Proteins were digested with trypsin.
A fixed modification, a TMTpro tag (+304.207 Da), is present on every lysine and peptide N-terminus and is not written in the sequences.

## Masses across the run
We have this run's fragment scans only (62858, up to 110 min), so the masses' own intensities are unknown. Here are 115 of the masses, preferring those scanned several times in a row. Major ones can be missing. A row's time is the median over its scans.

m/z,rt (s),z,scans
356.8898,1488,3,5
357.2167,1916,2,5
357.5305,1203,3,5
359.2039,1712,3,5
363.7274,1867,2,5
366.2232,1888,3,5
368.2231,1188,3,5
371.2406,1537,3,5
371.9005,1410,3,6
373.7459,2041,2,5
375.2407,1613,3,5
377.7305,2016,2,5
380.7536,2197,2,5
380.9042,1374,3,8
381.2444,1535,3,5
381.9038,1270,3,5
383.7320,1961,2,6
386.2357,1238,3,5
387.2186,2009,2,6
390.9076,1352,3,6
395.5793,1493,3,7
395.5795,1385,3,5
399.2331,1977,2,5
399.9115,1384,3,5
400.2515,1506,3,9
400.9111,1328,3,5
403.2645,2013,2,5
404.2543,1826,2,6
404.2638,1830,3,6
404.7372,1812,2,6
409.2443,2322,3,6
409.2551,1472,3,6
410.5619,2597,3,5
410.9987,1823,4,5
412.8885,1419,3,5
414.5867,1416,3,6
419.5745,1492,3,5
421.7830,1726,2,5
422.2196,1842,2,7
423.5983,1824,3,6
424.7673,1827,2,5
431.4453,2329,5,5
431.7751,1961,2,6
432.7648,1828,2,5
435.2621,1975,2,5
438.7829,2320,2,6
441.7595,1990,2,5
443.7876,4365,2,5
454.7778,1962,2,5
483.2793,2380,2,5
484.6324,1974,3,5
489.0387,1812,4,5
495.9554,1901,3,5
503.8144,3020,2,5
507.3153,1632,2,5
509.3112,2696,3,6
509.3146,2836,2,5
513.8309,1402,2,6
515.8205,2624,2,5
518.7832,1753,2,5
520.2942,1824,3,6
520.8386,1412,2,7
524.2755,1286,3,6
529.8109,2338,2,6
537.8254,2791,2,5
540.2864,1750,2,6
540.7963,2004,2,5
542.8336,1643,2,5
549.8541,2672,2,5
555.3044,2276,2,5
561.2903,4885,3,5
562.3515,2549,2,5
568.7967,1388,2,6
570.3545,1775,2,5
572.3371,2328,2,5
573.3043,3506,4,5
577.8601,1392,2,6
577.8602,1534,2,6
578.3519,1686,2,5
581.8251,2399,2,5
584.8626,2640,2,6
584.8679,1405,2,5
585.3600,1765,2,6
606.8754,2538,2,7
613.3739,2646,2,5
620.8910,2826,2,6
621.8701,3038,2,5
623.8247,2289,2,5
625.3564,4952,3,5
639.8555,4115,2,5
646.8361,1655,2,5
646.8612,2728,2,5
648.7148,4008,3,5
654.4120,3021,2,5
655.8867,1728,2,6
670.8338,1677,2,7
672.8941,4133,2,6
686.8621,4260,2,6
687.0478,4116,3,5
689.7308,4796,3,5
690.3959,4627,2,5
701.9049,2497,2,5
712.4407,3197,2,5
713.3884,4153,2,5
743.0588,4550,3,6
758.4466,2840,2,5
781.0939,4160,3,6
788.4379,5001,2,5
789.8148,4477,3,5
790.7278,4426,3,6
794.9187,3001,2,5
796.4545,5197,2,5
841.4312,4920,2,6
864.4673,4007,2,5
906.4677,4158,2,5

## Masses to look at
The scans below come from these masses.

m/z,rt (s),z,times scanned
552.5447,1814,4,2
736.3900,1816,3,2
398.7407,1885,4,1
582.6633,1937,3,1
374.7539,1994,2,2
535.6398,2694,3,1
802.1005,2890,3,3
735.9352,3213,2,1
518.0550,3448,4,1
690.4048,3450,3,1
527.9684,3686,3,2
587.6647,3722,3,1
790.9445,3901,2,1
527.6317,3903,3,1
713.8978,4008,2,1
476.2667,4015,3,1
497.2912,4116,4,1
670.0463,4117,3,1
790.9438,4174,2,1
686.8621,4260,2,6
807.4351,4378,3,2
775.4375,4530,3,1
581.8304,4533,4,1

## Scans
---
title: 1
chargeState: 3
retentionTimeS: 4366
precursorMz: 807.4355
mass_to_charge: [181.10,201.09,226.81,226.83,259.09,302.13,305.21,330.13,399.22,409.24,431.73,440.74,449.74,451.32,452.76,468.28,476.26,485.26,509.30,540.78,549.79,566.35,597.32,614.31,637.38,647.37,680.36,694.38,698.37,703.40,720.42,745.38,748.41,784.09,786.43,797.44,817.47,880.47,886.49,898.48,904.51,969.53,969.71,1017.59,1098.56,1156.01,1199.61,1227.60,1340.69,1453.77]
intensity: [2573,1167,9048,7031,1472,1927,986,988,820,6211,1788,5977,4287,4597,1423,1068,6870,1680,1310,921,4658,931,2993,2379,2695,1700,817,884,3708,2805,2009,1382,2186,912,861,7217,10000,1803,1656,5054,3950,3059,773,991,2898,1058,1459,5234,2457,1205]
Fragment assignments: [(451.32, "y1 +K"), (566.35, "y2 +D"), (637.38, "y3 +A"), (468.28, "b1 +Y"), (597.32, "b2 +E"), (698.37, "b3 +T"), (797.44, "b4 +V"), (898.48, "b5 +T"), (969.53, "b6 +A"), (720.42, "y4-CH4SO"), (817.47, "y5-CH4SO"), (904.51, "y6-CH4SO"), (1017.59, "y7-CH4SO"), (680.36, "b3-H2O"), (880.47, "b5-H2O"), (305.21, "intact tag")]
Candidates:
  YETVTAQELLSPM[Oxidation]ADK (90%)
  YETVTAEQLLSPM[Oxidation]ADK (5%)

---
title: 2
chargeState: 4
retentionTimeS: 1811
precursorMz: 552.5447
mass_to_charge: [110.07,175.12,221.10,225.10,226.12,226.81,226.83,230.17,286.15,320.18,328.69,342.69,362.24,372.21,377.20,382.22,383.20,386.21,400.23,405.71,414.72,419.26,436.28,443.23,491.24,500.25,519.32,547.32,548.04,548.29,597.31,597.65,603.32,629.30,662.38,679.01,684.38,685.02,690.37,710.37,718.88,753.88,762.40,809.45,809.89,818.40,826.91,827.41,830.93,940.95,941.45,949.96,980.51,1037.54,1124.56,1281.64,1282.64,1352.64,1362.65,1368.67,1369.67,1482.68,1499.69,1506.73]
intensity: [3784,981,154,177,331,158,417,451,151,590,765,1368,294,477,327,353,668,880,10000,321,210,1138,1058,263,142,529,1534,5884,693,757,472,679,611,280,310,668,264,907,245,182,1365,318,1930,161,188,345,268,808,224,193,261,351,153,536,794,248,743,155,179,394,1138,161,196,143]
Fragment assignments: [(175.12, "y1 +R"), (400.23, "y3 +PQ"), (629.30, "y5 +ND"), (690.37, "y9^2"), (718.88, "y10^2 +G"), (762.40, "y11^2 +S"), (830.93, "y12^2 +H"), (362.24, "b1 +G"), (419.26, "b2 +G"), (547.32, "b3 +Q"), (684.38, "b4 +H"), (342.69, "b4^2"), (386.21, "b5^2 +S"), (414.72, "b6^2 +G"), (443.23, "b7^2 +G"), (500.25, "b8^2 +N"), (603.32, "b12^3"), (286.15, "y2-NH3"), (382.22, "y3-H2O"), (383.20, "y3-NH3"), (710.37, "y10-NH3^2"), (753.88, "y11-NH3^2"), (377.20, "b5-H2O^2"), (405.71, "b6-H2O^2"), (491.24, "b8-H2O^2"), (519.32, "a3"), (548.04, "precursor-H2O^4"), (548.29, "precursor-NH3^4"), (225.10, "int(HS)"), (226.12, "int(PQ)"), (662.38, "int(KND)"), (809.45, "int(FKND)"), (110.07, "immonium H")]
Candidates:
  GGQHSGGNFKNDPQR (99%)

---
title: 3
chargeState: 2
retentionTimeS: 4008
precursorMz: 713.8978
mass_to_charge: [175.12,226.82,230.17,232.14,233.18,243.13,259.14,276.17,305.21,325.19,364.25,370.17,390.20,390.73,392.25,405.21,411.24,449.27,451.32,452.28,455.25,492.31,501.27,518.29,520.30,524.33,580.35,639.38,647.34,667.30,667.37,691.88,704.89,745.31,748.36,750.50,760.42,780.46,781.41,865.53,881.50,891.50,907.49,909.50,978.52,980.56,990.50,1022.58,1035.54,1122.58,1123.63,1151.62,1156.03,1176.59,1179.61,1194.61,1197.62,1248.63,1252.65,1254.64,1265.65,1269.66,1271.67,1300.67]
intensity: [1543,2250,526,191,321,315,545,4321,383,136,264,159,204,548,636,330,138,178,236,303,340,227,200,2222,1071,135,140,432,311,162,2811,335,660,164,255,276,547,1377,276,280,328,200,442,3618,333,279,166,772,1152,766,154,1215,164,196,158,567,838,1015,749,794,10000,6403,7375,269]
Fragment assignments: [(175.12, "y1 +R"), (276.17, "y2 +T"), (405.21, "y3 +E"), (518.29, "y4 +I"), (647.34, "y5 +E"), (760.42, "y6 +L"), (907.49, "y7 +F"), (978.52, "y8 +A"), (1035.54, "y9 +G"), (392.25, "b1 +S"), (449.27, "b2 +G"), (520.30, "b3 +A"), (667.37, "b4 +F"), (780.46, "b5 +L"), (909.50, "b6 +E"), (1022.58, "b7 +I"), (1151.62, "b8 +E"), (259.14, "y2-NH3"), (501.27, "y4-NH3"), (364.25, "a1"), (492.31, "a3"), (639.38, "a4"), (881.50, "a6"), (1123.63, "a8"), (704.89, "precursor-H2O^2"), (390.20, "int(FLE)"), (305.21, "intact tag")]
Candidates:
  SGAFLEIETR (99%)

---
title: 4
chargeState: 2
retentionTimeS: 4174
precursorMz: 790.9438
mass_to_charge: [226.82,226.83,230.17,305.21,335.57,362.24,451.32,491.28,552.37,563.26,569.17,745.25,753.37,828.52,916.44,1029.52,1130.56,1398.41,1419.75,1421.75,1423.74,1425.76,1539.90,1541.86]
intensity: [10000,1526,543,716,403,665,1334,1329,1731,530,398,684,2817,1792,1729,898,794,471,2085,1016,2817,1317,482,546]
Fragment assignments: [(451.32, "y1 +K"), (552.37, "y2 +T"), (828.52, "y4 +YL"), (362.24, "b1 +G"), (491.28, "b2 +E"), (753.37, "b4 +FN[Deamidated]"), (916.44, "b5 +Y"), (1029.52, "b6 +L"), (1130.56, "b7 +T"), (305.21, "intact tag")]
Candidates:
  GEFN[Deamidated]YLTK (98%)

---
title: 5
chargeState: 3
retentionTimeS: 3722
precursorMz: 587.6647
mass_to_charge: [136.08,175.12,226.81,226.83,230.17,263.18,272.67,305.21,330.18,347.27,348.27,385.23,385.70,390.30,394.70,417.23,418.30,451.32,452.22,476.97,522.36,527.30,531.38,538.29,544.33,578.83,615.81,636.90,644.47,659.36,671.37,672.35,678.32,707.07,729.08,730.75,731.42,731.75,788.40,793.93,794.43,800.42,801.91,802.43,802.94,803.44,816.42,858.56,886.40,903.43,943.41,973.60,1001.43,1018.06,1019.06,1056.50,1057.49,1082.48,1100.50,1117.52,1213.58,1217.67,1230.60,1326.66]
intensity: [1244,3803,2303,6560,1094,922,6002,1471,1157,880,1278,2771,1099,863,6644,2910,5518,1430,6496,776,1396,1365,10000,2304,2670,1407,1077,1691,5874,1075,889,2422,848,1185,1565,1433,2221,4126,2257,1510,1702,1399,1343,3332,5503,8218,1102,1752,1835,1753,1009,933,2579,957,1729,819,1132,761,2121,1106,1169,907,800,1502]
Fragment assignments: [(175.12, "y1 +R"), (544.33, "y4 +NVR"), (272.67, "y4^2"), (659.36, "y5 +D"), (330.18, "y5^2"), (788.40, "y6 +E"), (394.70, "y6^2"), (903.43, "y7 +D"), (452.22, "y7^2"), (1117.52, "y9 +VD"), (1230.60, "y10 +I"), (615.81, "y10^2"), (672.35, "y11^2 +L"), (418.30, "b1 +I"), (531.38, "b2 +L"), (644.47, "b3 +I"), (858.56, "b5 +VD"), (973.60, "b6 +D"), (793.93, "b11^2"), (527.30, "y4-NH3"), (385.70, "y6-H2O^2"), (886.40, "y7-NH3"), (1001.43, "y8-NH3"), (1100.50, "y9-NH3"), (1213.58, "y10-NH3"), (1326.66, "y11-NH3"), (390.30, "a1"), (305.21, "intact tag"), (794.43, "b11^2+i")]
Candidates:
  ILIVDDEDNVRR (99%)

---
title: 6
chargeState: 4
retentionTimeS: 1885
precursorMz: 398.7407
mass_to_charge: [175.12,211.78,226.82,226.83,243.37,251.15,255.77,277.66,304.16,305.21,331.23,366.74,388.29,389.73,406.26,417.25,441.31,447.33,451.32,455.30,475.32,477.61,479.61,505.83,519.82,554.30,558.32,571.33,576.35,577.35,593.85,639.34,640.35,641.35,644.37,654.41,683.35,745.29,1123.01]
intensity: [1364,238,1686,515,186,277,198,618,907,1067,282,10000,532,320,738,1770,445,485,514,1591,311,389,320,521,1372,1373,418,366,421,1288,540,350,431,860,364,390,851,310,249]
Fragment assignments: [(175.12, "y1 +R"), (304.16, "y2 +E"), (417.25, "y3 +I"), (554.30, "y4 +H"), (277.66, "y4^2"), (683.35, "y5 +E"), (558.32, "y6^2 +K"), (593.85, "y7^2 +A"), (406.26, "b1 +T"), (455.30, "b3^2 +AK"), (519.82, "b4^2 +E"), (305.21, "intact tag")]
Candidates:
  TAKEHIER (99%)

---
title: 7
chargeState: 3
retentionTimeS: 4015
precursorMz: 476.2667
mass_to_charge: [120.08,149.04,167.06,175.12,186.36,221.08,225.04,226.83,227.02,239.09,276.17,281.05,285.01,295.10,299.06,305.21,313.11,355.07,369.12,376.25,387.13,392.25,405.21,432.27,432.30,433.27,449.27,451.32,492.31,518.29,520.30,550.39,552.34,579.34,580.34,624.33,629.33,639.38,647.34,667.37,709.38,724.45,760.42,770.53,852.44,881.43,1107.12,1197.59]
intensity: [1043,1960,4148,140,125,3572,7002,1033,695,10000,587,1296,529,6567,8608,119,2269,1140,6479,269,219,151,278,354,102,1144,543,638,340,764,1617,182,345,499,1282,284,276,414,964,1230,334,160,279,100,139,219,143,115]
The same neutral mass as scan 3, at another charge and at about the same time. Recurring here: that scan's b3, b4, y1, y2, y3, y4, y5 and y6.
Fragment assignments: [(175.12, "y1 +R"), (276.17, "y2 +T"), (405.21, "y3 +E"), (518.29, "y4 +I"), (647.34, "y5 +E"), (760.42, "y6 +L"), (392.25, "b1 +S"), (449.27, "b2 +G"), (520.30, "b3 +A"), (667.37, "b4 +F"), (629.33, "y5-H2O"), (492.31, "a3"), (639.38, "a4"), (120.08, "immonium F"), (305.21, "intact tag")]
Candidates:
  SGAFLEIETR (90%)

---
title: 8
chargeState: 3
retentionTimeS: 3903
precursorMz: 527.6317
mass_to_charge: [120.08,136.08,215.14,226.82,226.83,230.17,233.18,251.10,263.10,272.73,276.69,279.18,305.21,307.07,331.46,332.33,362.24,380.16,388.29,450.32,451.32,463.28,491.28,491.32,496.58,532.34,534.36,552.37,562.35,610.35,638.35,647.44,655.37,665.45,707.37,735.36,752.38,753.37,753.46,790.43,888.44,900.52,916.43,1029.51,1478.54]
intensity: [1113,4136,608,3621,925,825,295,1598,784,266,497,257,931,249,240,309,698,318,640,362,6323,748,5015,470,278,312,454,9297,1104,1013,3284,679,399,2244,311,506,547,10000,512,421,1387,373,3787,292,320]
The same neutral mass as scan 4, in a different charge state, but 5 min earlier. Recurring here: scan 4's b1, b2, b4, b5, y1 and y2.
Fragment assignments: [(451.32, "y1 +K"), (552.37, "y2 +T"), (276.69, "y2^2"), (665.45, "y3 +L"), (362.24, "b1 +G"), (491.28, "b2 +E"), (638.35, "b3 +F"), (753.37, "b4 +N[Deamidated]"), (916.43, "b5 +Y"), (534.36, "y2-H2O"), (647.44, "y3-H2O"), (735.36, "b4-H2O"), (463.28, "a2"), (610.35, "a3"), (888.44, "a5"), (215.14, "int(LT)"), (263.10, "int(FN[Deamidated])"), (120.08, "immonium F"), (136.08, "immonium Y"), (305.21, "intact tag")]
Candidates:
  GEFN[Deamidated]YLTK (99%)

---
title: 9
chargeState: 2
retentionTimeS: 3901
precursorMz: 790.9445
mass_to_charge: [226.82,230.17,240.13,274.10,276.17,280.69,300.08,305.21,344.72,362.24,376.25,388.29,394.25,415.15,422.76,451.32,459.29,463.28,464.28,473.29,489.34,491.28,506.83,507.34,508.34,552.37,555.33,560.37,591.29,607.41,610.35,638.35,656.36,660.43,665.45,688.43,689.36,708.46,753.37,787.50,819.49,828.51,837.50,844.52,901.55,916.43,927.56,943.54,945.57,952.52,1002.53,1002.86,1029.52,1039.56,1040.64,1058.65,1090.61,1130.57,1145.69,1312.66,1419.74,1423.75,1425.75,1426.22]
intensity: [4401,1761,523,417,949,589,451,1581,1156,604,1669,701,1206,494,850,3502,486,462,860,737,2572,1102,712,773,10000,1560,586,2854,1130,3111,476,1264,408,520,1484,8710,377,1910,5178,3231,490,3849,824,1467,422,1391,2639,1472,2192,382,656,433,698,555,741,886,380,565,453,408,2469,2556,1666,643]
The same neutral mass as scan 8, at another charge and at about the same time. The peaks in common include scan 8's b1, b2, b3, b4, b5, y1, y2 and y3.
Fragment assignments: [(451.32, "y1 +K"), (552.37, "y2 +T"), (665.45, "y3 +L"), (828.51, "y4 +Y"), (943.54, "y5 +N[Deamidated]"), (1090.61, "y6 +F"), (362.24, "b1 +G"), (491.28, "b2 +E"), (638.35, "b3 +F"), (753.37, "b4 +N[Deamidated]"), (916.43, "b5 +Y"), (1029.52, "b6 +L"), (1130.57, "b7 +T"), (463.28, "a2"), (610.35, "a3"), (305.21, "intact tag")]
Candidates:
  GEFN[Deamidated]YLTK (99%)

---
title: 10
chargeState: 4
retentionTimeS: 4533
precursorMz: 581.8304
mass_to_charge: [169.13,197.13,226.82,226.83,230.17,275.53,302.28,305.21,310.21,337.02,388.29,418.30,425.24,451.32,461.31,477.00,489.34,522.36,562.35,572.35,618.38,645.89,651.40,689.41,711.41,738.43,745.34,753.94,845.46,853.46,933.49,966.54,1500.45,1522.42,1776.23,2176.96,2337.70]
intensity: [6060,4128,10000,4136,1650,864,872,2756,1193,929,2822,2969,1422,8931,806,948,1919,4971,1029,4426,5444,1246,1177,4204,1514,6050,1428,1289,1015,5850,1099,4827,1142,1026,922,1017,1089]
Fragment assignments: [(451.32, "y1 +K"), (711.41, "y3 +EM"), (572.35, "y4^2 +K"), (645.89, "y5^2 +F"), (753.94, "y7^2 +DT"), (418.30, "b1 +L"), (489.34, "b2 +A"), (618.38, "b3 +E"), (689.41, "b4 +A"), (933.49, "b6 +ED"), (845.46, "y9-NH3^2"), (305.21, "intact tag")]
Candidates:
  LAEAEDTFKEMK (99%)

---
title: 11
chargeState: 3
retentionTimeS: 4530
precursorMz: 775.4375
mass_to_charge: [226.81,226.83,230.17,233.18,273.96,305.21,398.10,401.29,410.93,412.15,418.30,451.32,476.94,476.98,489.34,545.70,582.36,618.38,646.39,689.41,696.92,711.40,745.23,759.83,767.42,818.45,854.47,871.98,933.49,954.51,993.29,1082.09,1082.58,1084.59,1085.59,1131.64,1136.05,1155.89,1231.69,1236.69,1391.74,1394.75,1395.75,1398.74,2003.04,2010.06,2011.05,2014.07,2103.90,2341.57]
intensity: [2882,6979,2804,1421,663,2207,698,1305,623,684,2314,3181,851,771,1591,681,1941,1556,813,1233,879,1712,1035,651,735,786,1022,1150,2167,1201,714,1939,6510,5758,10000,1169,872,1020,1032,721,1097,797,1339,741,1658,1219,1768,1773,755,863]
The same neutral mass as scan 10, at another charge and at about the same time. Recurring here: that scan's b1, b2, b3, b4, b6, y1 and y3.
Fragment assignments: [(451.32, "y1 +K"), (582.36, "y2 +M"), (711.40, "y3 +E"), (418.30, "b1 +L"), (489.34, "b2 +A"), (618.38, "b3 +E"), (689.41, "b4 +A"), (818.45, "b5 +E"), (933.49, "b6 +D"), (871.98, "b10^2"), (305.21, "intact tag")]
Candidates:
  LAEAEDTFKEMK (99%)

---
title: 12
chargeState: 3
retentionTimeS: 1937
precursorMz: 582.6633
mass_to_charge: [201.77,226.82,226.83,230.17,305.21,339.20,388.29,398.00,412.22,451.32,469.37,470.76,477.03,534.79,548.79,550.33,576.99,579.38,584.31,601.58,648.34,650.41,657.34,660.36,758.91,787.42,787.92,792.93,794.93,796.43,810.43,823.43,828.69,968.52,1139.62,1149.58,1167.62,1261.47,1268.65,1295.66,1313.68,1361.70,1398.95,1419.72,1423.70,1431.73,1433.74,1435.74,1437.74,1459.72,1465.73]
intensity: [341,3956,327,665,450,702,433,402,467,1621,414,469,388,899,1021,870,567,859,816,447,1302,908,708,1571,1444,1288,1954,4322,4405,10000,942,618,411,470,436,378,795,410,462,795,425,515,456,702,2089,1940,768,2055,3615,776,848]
Fragment assignments: [(451.32, "y1 +K"), (579.38, "y2 +Q"), (650.41, "y3 +A"), (339.20, "b3^2 +TRD"), (968.52, "b5 +YQ"), (548.79, "b6^2 +Q"), (1167.62, "b7 +A"), (584.31, "b7^2"), (1295.66, "b8 +Q"), (648.34, "b8^2"), (660.36, "b3-NH3"), (823.43, "b4-NH3"), (412.22, "b4-NH3^2"), (1139.62, "a7"), (576.99, "precursor-NH3^3"), (305.21, "intact tag")]
Candidates:
  TRDYQQAQK (95%)

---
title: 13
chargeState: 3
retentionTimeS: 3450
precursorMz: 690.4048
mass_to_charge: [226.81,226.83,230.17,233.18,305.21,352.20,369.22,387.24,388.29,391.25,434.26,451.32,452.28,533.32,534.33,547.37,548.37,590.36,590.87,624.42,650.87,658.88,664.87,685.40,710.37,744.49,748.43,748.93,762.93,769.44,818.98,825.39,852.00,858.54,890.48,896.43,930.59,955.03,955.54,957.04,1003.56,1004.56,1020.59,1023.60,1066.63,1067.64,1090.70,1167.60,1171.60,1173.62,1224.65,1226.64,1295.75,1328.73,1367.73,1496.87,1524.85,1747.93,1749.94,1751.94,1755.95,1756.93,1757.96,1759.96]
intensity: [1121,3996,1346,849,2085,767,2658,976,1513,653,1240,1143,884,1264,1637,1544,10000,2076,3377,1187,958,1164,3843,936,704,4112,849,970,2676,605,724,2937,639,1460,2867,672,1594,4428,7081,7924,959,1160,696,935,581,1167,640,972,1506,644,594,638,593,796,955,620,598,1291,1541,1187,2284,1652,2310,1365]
Fragment assignments: [(369.22, "y3 +PPR"), (858.54, "y5 +GK"), (1066.63, "y7 +HA"), (590.36, "y8^2 +L"), (434.26, "b1 +E"), (533.32, "b2 +V"), (890.48, "b5 +LED"), (1003.56, "b6 +L"), (352.20, "y3-NH3"), (305.21, "intact tag"), (1004.56, "b6+i")]
Candidates:
  EVLEDLHAGKPPR (90%)

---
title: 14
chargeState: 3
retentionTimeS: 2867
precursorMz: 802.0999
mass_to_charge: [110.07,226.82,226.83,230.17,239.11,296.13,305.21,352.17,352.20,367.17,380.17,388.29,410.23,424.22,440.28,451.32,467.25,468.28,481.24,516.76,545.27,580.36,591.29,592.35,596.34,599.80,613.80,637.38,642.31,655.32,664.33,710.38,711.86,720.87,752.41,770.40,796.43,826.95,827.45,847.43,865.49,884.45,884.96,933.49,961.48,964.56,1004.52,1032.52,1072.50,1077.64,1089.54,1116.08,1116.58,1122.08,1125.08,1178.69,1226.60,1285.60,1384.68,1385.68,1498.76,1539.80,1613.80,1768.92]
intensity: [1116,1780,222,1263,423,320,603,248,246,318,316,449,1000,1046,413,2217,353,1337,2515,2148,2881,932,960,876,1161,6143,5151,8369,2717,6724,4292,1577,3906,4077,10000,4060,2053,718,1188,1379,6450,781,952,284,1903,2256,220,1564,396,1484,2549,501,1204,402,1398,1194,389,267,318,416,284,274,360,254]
Fragment assignments: [(451.32, "y1 +K"), (580.36, "y2 +E"), (637.38, "y3 +G"), (468.28, "b1 +Y"), (596.34, "b2 +Q"), (710.38, "b4 +GG"), (847.43, "b5 +H"), (424.22, "b5^2"), (961.48, "b6 +N"), (481.24, "b6^2"), (1032.52, "b7 +A"), (516.76, "b7^2"), (1089.54, "b8 +G"), (545.27, "b8^2"), (1226.60, "b9 +H"), (613.80, "b9^2"), (664.33, "b10^2 +T"), (720.87, "b11^2 +L"), (1539.80, "b12 +V"), (770.40, "b12^2"), (826.95, "b13^2 +I"), (1072.50, "b8-NH3"), (655.32, "b10-H2O^2"), (711.86, "b11-H2O^2"), (440.28, "a1"), (933.49, "a6"), (1004.52, "a7"), (239.11, "int(HT)"), (296.13, "int(GHT)"), (352.20, "int(HTL)"), (367.17, "int(AGHT)"), (380.17, "int(QGGH)"), (110.07, "immonium H"), (305.21, "intact tag"), (827.45, "b13^2+i")]
Candidates:
  YQGGHNAGHTLVINGEK with an M+1 precursor (90%)

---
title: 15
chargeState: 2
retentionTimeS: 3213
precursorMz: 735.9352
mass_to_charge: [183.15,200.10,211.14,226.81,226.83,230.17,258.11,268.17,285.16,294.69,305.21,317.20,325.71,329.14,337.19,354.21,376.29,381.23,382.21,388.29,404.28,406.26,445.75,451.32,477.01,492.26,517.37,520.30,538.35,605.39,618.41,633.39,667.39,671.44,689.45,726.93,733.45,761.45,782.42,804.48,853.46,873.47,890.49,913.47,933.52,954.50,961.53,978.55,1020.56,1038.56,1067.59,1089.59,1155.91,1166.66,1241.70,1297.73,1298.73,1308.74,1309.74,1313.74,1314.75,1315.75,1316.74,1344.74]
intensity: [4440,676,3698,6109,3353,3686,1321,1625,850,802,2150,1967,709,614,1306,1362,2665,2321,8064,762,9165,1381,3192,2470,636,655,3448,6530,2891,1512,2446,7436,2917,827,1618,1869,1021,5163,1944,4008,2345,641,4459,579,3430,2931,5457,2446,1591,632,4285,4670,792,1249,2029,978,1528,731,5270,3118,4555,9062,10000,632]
Fragment assignments: [(451.32, "y1 +K"), (538.35, "y2 +S"), (667.39, "y3 +E"), (782.42, "y4 +D"), (853.46, "y5 +A"), (954.50, "y6 +T"), (1067.59, "y7 +L"), (404.28, "b1 +V"), (517.37, "b2 +L"), (618.41, "b3 +T"), (689.45, "b4 +A"), (804.48, "b5 +D"), (933.52, "b6 +E"), (1020.56, "b7 +S"), (671.44, "b4-H2O"), (376.29, "a1"), (726.93, "precursor-H2O^2"), (305.21, "intact tag")]
Candidates:
  VLTADESK (99%)

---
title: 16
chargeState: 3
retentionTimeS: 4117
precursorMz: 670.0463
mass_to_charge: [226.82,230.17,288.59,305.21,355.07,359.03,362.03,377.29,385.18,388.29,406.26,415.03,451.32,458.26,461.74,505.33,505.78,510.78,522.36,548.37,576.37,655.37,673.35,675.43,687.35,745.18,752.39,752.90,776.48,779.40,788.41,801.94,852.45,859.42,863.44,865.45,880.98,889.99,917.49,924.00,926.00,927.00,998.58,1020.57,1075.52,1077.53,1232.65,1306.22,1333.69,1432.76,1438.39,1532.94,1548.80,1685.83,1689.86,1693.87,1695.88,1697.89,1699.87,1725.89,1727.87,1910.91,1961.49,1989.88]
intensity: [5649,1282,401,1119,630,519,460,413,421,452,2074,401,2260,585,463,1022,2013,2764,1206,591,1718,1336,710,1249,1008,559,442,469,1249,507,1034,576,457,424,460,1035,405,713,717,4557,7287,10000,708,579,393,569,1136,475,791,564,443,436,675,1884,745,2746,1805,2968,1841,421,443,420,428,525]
Fragment assignments: [(451.32, "y1 +K"), (522.36, "y2 +A"), (1020.57, "y6"), (510.78, "y6^2"), (1232.65, "y8 +PD"), (1333.69, "y9 +T"), (1432.76, "y10 +V"), (752.39, "y11^2 +A"), (801.94, "y12^2 +V"), (406.26, "b1 +T"), (505.33, "b2 +V"), (576.37, "b3 +A"), (675.43, "b4 +V"), (776.48, "b5 +T"), (548.37, "a3"), (305.21, "intact tag"), (752.90, "y11^2+i")]
Candidates:
  TVAVTPDYAEIAK, carrying a sodium ion in place of a proton (+21.982 Da) at an undetermined site (90%)

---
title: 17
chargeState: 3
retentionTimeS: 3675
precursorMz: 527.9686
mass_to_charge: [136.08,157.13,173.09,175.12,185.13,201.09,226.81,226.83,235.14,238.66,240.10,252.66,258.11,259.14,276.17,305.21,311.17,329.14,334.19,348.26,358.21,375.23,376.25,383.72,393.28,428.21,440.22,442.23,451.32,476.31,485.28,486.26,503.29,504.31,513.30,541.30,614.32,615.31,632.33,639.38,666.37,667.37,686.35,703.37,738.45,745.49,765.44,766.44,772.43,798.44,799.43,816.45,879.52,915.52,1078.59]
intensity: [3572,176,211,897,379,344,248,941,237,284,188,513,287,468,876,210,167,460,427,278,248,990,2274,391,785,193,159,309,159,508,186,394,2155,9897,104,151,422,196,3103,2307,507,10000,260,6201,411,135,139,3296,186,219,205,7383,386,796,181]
Fragment assignments: [(175.12, "y1 +R"), (276.17, "y2 +T"), (375.23, "y3 +V"), (503.29, "y4 +Q"), (632.33, "y5 +E"), (703.37, "y6 +A"), (816.45, "y7 +L"), (915.52, "y8 +V"), (1078.59, "y9 +Y"), (376.25, "b1 +A"), (504.31, "b2 +Q"), (667.37, "b3 +Y"), (766.44, "b4 +V"), (879.52, "b5 +L"), (259.14, "y2-NH3"), (358.21, "y3-NH3"), (485.28, "y4-H2O"), (486.26, "y4-NH3"), (614.32, "y5-H2O"), (615.31, "y5-NH3"), (686.35, "y6-NH3"), (798.44, "y7-H2O"), (799.43, "y7-NH3"), (348.26, "a1"), (476.31, "a2"), (639.38, "a3"), (738.45, "a4"), (157.13, "int(LA-CO)"), (173.09, "int(AE-CO)"), (185.13, "int(LA)"), (201.09, "int(AE)"), (240.10, "int(EQ-H2O)"), (258.11, "int(EQ)"), (329.14, "int(AEQ)"), (428.21, "int(AEQV)"), (442.23, "int(LAEQ)"), (136.08, "immonium Y"), (305.21, "intact tag")]
Candidates:
  AQYVLAEQVTR (99%)

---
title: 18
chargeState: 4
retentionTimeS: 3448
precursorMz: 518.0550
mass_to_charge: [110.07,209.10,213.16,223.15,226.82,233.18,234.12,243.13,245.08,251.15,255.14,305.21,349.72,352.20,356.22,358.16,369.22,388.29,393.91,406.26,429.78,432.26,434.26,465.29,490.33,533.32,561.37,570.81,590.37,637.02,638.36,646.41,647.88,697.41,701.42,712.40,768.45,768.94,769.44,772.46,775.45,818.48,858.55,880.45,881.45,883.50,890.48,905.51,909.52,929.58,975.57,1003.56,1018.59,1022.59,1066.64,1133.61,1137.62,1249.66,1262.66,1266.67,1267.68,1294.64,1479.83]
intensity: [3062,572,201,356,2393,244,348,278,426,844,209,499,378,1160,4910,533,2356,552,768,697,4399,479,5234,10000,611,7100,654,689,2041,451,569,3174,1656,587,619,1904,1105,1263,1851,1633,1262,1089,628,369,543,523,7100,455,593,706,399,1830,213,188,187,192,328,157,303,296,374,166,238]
The same neutral mass as scan 13, at another charge and at about the same time. Recurring here: that scan's b1, b2, b5, b6, y3, y5, y7 and y8^2.
Fragment assignments: [(369.22, "y3 +PPR"), (858.55, "y5 +GK"), (429.78, "y5^2"), (929.58, "y6 +A"), (465.29, "y6^2"), (1066.64, "y7 +H"), (356.22, "y7^3"), (590.37, "y8^2 +L"), (393.91, "y8^3"), (647.88, "y9^2 +D"), (432.26, "y9^3"), (712.40, "y10^2 +E"), (768.94, "y11^2 +L"), (818.48, "y12^2 +V"), (434.26, "b1 +E"), (533.32, "b2 +V"), (646.41, "b3 +L"), (775.45, "b4 +E"), (890.48, "b5 +D"), (1003.56, "b6 +L"), (570.81, "b7^2 +H"), (255.14, "y2-NH3"), (352.20, "y3-NH3"), (406.26, "a1"), (975.57, "a6"), (209.10, "int(HA)"), (213.16, "int(VL)"), (223.15, "int(LH-CO)"), (243.13, "int(LE)"), (245.08, "int(ED)"), (251.15, "int(LH)"), (358.16, "int(LED)"), (490.33, "int(GK)"), (561.37, "int(AGK)"), (110.07, "immonium H"), (305.21, "intact tag"), (769.44, "y11^2+i")]
Candidates:
  EVLEDLHAGKPPR (99%)

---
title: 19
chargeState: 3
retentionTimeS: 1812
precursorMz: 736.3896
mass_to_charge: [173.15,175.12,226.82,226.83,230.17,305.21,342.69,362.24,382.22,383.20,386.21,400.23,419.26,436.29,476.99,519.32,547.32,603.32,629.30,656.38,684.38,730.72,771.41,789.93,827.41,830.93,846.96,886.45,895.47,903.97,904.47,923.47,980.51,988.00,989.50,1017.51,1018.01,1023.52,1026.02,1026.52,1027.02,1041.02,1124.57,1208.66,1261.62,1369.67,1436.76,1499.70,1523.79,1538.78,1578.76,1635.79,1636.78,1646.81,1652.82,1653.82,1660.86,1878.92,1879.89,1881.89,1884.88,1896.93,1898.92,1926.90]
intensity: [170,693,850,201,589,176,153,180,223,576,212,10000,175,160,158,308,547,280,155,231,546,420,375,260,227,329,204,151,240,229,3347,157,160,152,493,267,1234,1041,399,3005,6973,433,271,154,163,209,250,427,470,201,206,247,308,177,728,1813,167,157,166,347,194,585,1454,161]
The same neutral mass as scan 2, at another charge and at about the same time. Recurring here: that scan's b3, b4, b4^2, b5^2, y1, y3, y5 and y12^2.
Fragment assignments: [(175.12, "y1 +R"), (400.23, "y3 +PQ"), (629.30, "y5 +ND"), (1208.66, "y7 +FK"), (1436.76, "y10 +GGN"), (1523.79, "y11 +S"), (1660.86, "y12 +H"), (830.93, "y12^2"), (923.47, "y14^2 +GQ"), (362.24, "b1 +G"), (419.26, "b2 +G"), (547.32, "b3 +Q"), (684.38, "b4 +H"), (342.69, "b4^2"), (771.41, "b5 +S"), (386.21, "b5^2"), (789.93, "b10^2"), (846.96, "b11^2 +N"), (904.47, "b12^2 +D"), (382.22, "y3-H2O"), (383.20, "y3-NH3"), (886.45, "y13-NH3^2"), (895.47, "b12-H2O^2"), (519.32, "a3"), (656.38, "a4"), (730.72, "precursor-NH3^3"), (305.21, "intact tag")]
Candidates:
  GGQHSGGNFKNDPQR (99%)

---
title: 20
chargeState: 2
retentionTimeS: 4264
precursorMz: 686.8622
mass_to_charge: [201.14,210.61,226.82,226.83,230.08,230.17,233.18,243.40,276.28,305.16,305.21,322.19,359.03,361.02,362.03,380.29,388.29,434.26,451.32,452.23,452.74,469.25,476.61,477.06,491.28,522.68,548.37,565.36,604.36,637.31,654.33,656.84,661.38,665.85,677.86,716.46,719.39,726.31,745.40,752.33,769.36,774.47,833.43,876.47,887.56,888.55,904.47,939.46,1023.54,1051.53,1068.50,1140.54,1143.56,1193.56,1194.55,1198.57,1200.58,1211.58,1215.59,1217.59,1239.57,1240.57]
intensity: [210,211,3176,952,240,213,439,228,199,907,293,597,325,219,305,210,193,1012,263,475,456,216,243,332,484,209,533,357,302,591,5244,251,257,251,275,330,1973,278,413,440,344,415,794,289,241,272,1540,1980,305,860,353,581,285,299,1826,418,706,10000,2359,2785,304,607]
Fragment assignments: [(322.19, "y2 +FR"), (654.33, "y5 +NAF"), (769.36, "y6 +D"), (939.46, "y8 +GL"), (434.26, "b1 +E"), (491.28, "b2 +G"), (604.36, "b3 +L"), (719.39, "b4 +D"), (833.43, "b5 +N"), (904.47, "b6 +A"), (1051.53, "b7 +F"), (305.16, "y2-NH3"), (452.23, "y3-NH3"), (637.31, "y5-NH3"), (752.33, "y6-NH3"), (876.47, "a6"), (1023.54, "a7"), (677.86, "precursor-H2O^2"), (305.21, "intact tag")]
Candidates:
  EGLDNAFFR (99%)

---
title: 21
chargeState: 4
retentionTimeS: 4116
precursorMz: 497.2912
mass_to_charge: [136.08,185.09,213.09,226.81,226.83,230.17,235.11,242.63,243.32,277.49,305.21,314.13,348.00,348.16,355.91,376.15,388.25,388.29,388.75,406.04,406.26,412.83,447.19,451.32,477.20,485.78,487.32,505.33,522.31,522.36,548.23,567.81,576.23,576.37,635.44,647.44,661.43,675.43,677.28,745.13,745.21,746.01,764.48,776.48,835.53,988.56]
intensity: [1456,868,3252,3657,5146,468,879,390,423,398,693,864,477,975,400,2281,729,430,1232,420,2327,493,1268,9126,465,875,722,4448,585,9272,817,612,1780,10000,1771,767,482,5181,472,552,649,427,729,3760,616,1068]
Compared with scan 16, this peptide measures about 21.98 Da lighter. Recurring here: that scan's b1, b2, b3, b4, b5, y1 and y2.
Fragment assignments: [(451.32, "y1 +K"), (522.36, "y2 +A"), (635.44, "y3 +I"), (764.48, "y4 +E"), (835.53, "y5 +A"), (406.26, "b1 +T"), (505.33, "b2 +V"), (576.37, "b3 +A"), (675.43, "b4 +V"), (776.48, "b5 +T"), (988.56, "b7 +PD"), (487.32, "b2-H2O"), (647.44, "a4"), (185.09, "int(PD-CO)"), (213.09, "int(PD)"), (235.11, "int(YA)"), (314.13, "int(TPD)"), (376.15, "int(PDY)"), (447.19, "int(PDYA)"), (477.20, "int(TPDY)"), (576.23, "int(PDYAE)"), (136.08, "immonium Y"), (305.21, "intact tag")]
Candidates:
  TVAVTPDYAEIAK (99%)

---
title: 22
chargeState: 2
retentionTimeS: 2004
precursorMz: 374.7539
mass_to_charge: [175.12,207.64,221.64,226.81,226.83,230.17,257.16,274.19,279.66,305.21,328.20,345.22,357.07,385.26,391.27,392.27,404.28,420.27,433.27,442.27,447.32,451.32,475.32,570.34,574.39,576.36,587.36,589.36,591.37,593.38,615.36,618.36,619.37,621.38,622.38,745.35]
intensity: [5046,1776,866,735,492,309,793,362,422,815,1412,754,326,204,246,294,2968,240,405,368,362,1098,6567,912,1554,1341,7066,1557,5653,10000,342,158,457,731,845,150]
Fragment assignments: no assignments
Candidates: no peptide assigned

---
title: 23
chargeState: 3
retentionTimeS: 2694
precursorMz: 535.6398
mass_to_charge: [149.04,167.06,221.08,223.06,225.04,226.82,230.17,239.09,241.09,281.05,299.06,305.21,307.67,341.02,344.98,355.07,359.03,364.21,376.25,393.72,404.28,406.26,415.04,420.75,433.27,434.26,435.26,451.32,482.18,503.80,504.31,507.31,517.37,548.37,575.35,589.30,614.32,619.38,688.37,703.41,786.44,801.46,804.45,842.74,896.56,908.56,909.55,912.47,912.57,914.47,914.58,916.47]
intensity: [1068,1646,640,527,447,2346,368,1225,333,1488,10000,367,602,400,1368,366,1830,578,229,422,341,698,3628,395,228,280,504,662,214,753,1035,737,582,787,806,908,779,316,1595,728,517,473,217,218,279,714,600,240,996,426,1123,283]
Fragment assignments: [(589.30, "y5"), (688.37, "y6 +V"), (801.46, "y7 +I"), (376.25, "b1 +A"), (433.27, "b2 +G"), (504.31, "b3 +A"), (575.35, "b4 +A"), (703.41, "b5 +Q"), (804.45, "b6 +T"), (786.44, "b6-H2O"), (305.21, "intact tag")]
Candidates:
  AGAAQTIVASQQR (90%)

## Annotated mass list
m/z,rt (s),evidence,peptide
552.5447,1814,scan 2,GGQHSGGNFKNDPQR
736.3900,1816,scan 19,GGQHSGGNFKNDPQR
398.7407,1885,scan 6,TAKEHIER
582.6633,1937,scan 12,TRDYQQAQK
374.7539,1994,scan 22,not assigned
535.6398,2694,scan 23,AGAAQTIVASQQR
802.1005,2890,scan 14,YQGGHNAGHTLVINGEK with an M+1 precursor
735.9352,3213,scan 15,VLTADESK
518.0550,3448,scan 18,EVLEDLHAGKPPR
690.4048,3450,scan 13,EVLEDLHAGKPPR
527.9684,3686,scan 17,AQYVLAEQVTR
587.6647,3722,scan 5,ILIVDDEDNVRR
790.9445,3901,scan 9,GEFN[Deamidated]YLTK
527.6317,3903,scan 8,GEFN[Deamidated]YLTK
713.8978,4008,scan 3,SGAFLEIETR
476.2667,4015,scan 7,SGAFLEIETR
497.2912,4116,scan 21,TVAVTPDYAEIAK
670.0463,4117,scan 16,TVAVTPDYAEIAK with a sodium ion in place of a proton (+21.982 Da); the site is not settled
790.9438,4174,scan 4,GEFN[Deamidated]YLTK
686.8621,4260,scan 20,EGLDNAFFR
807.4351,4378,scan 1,YETVTAQELLSPM[Oxidation]ADK
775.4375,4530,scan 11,LAEAEDTFKEMK
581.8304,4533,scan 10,LAEAEDTFKEMK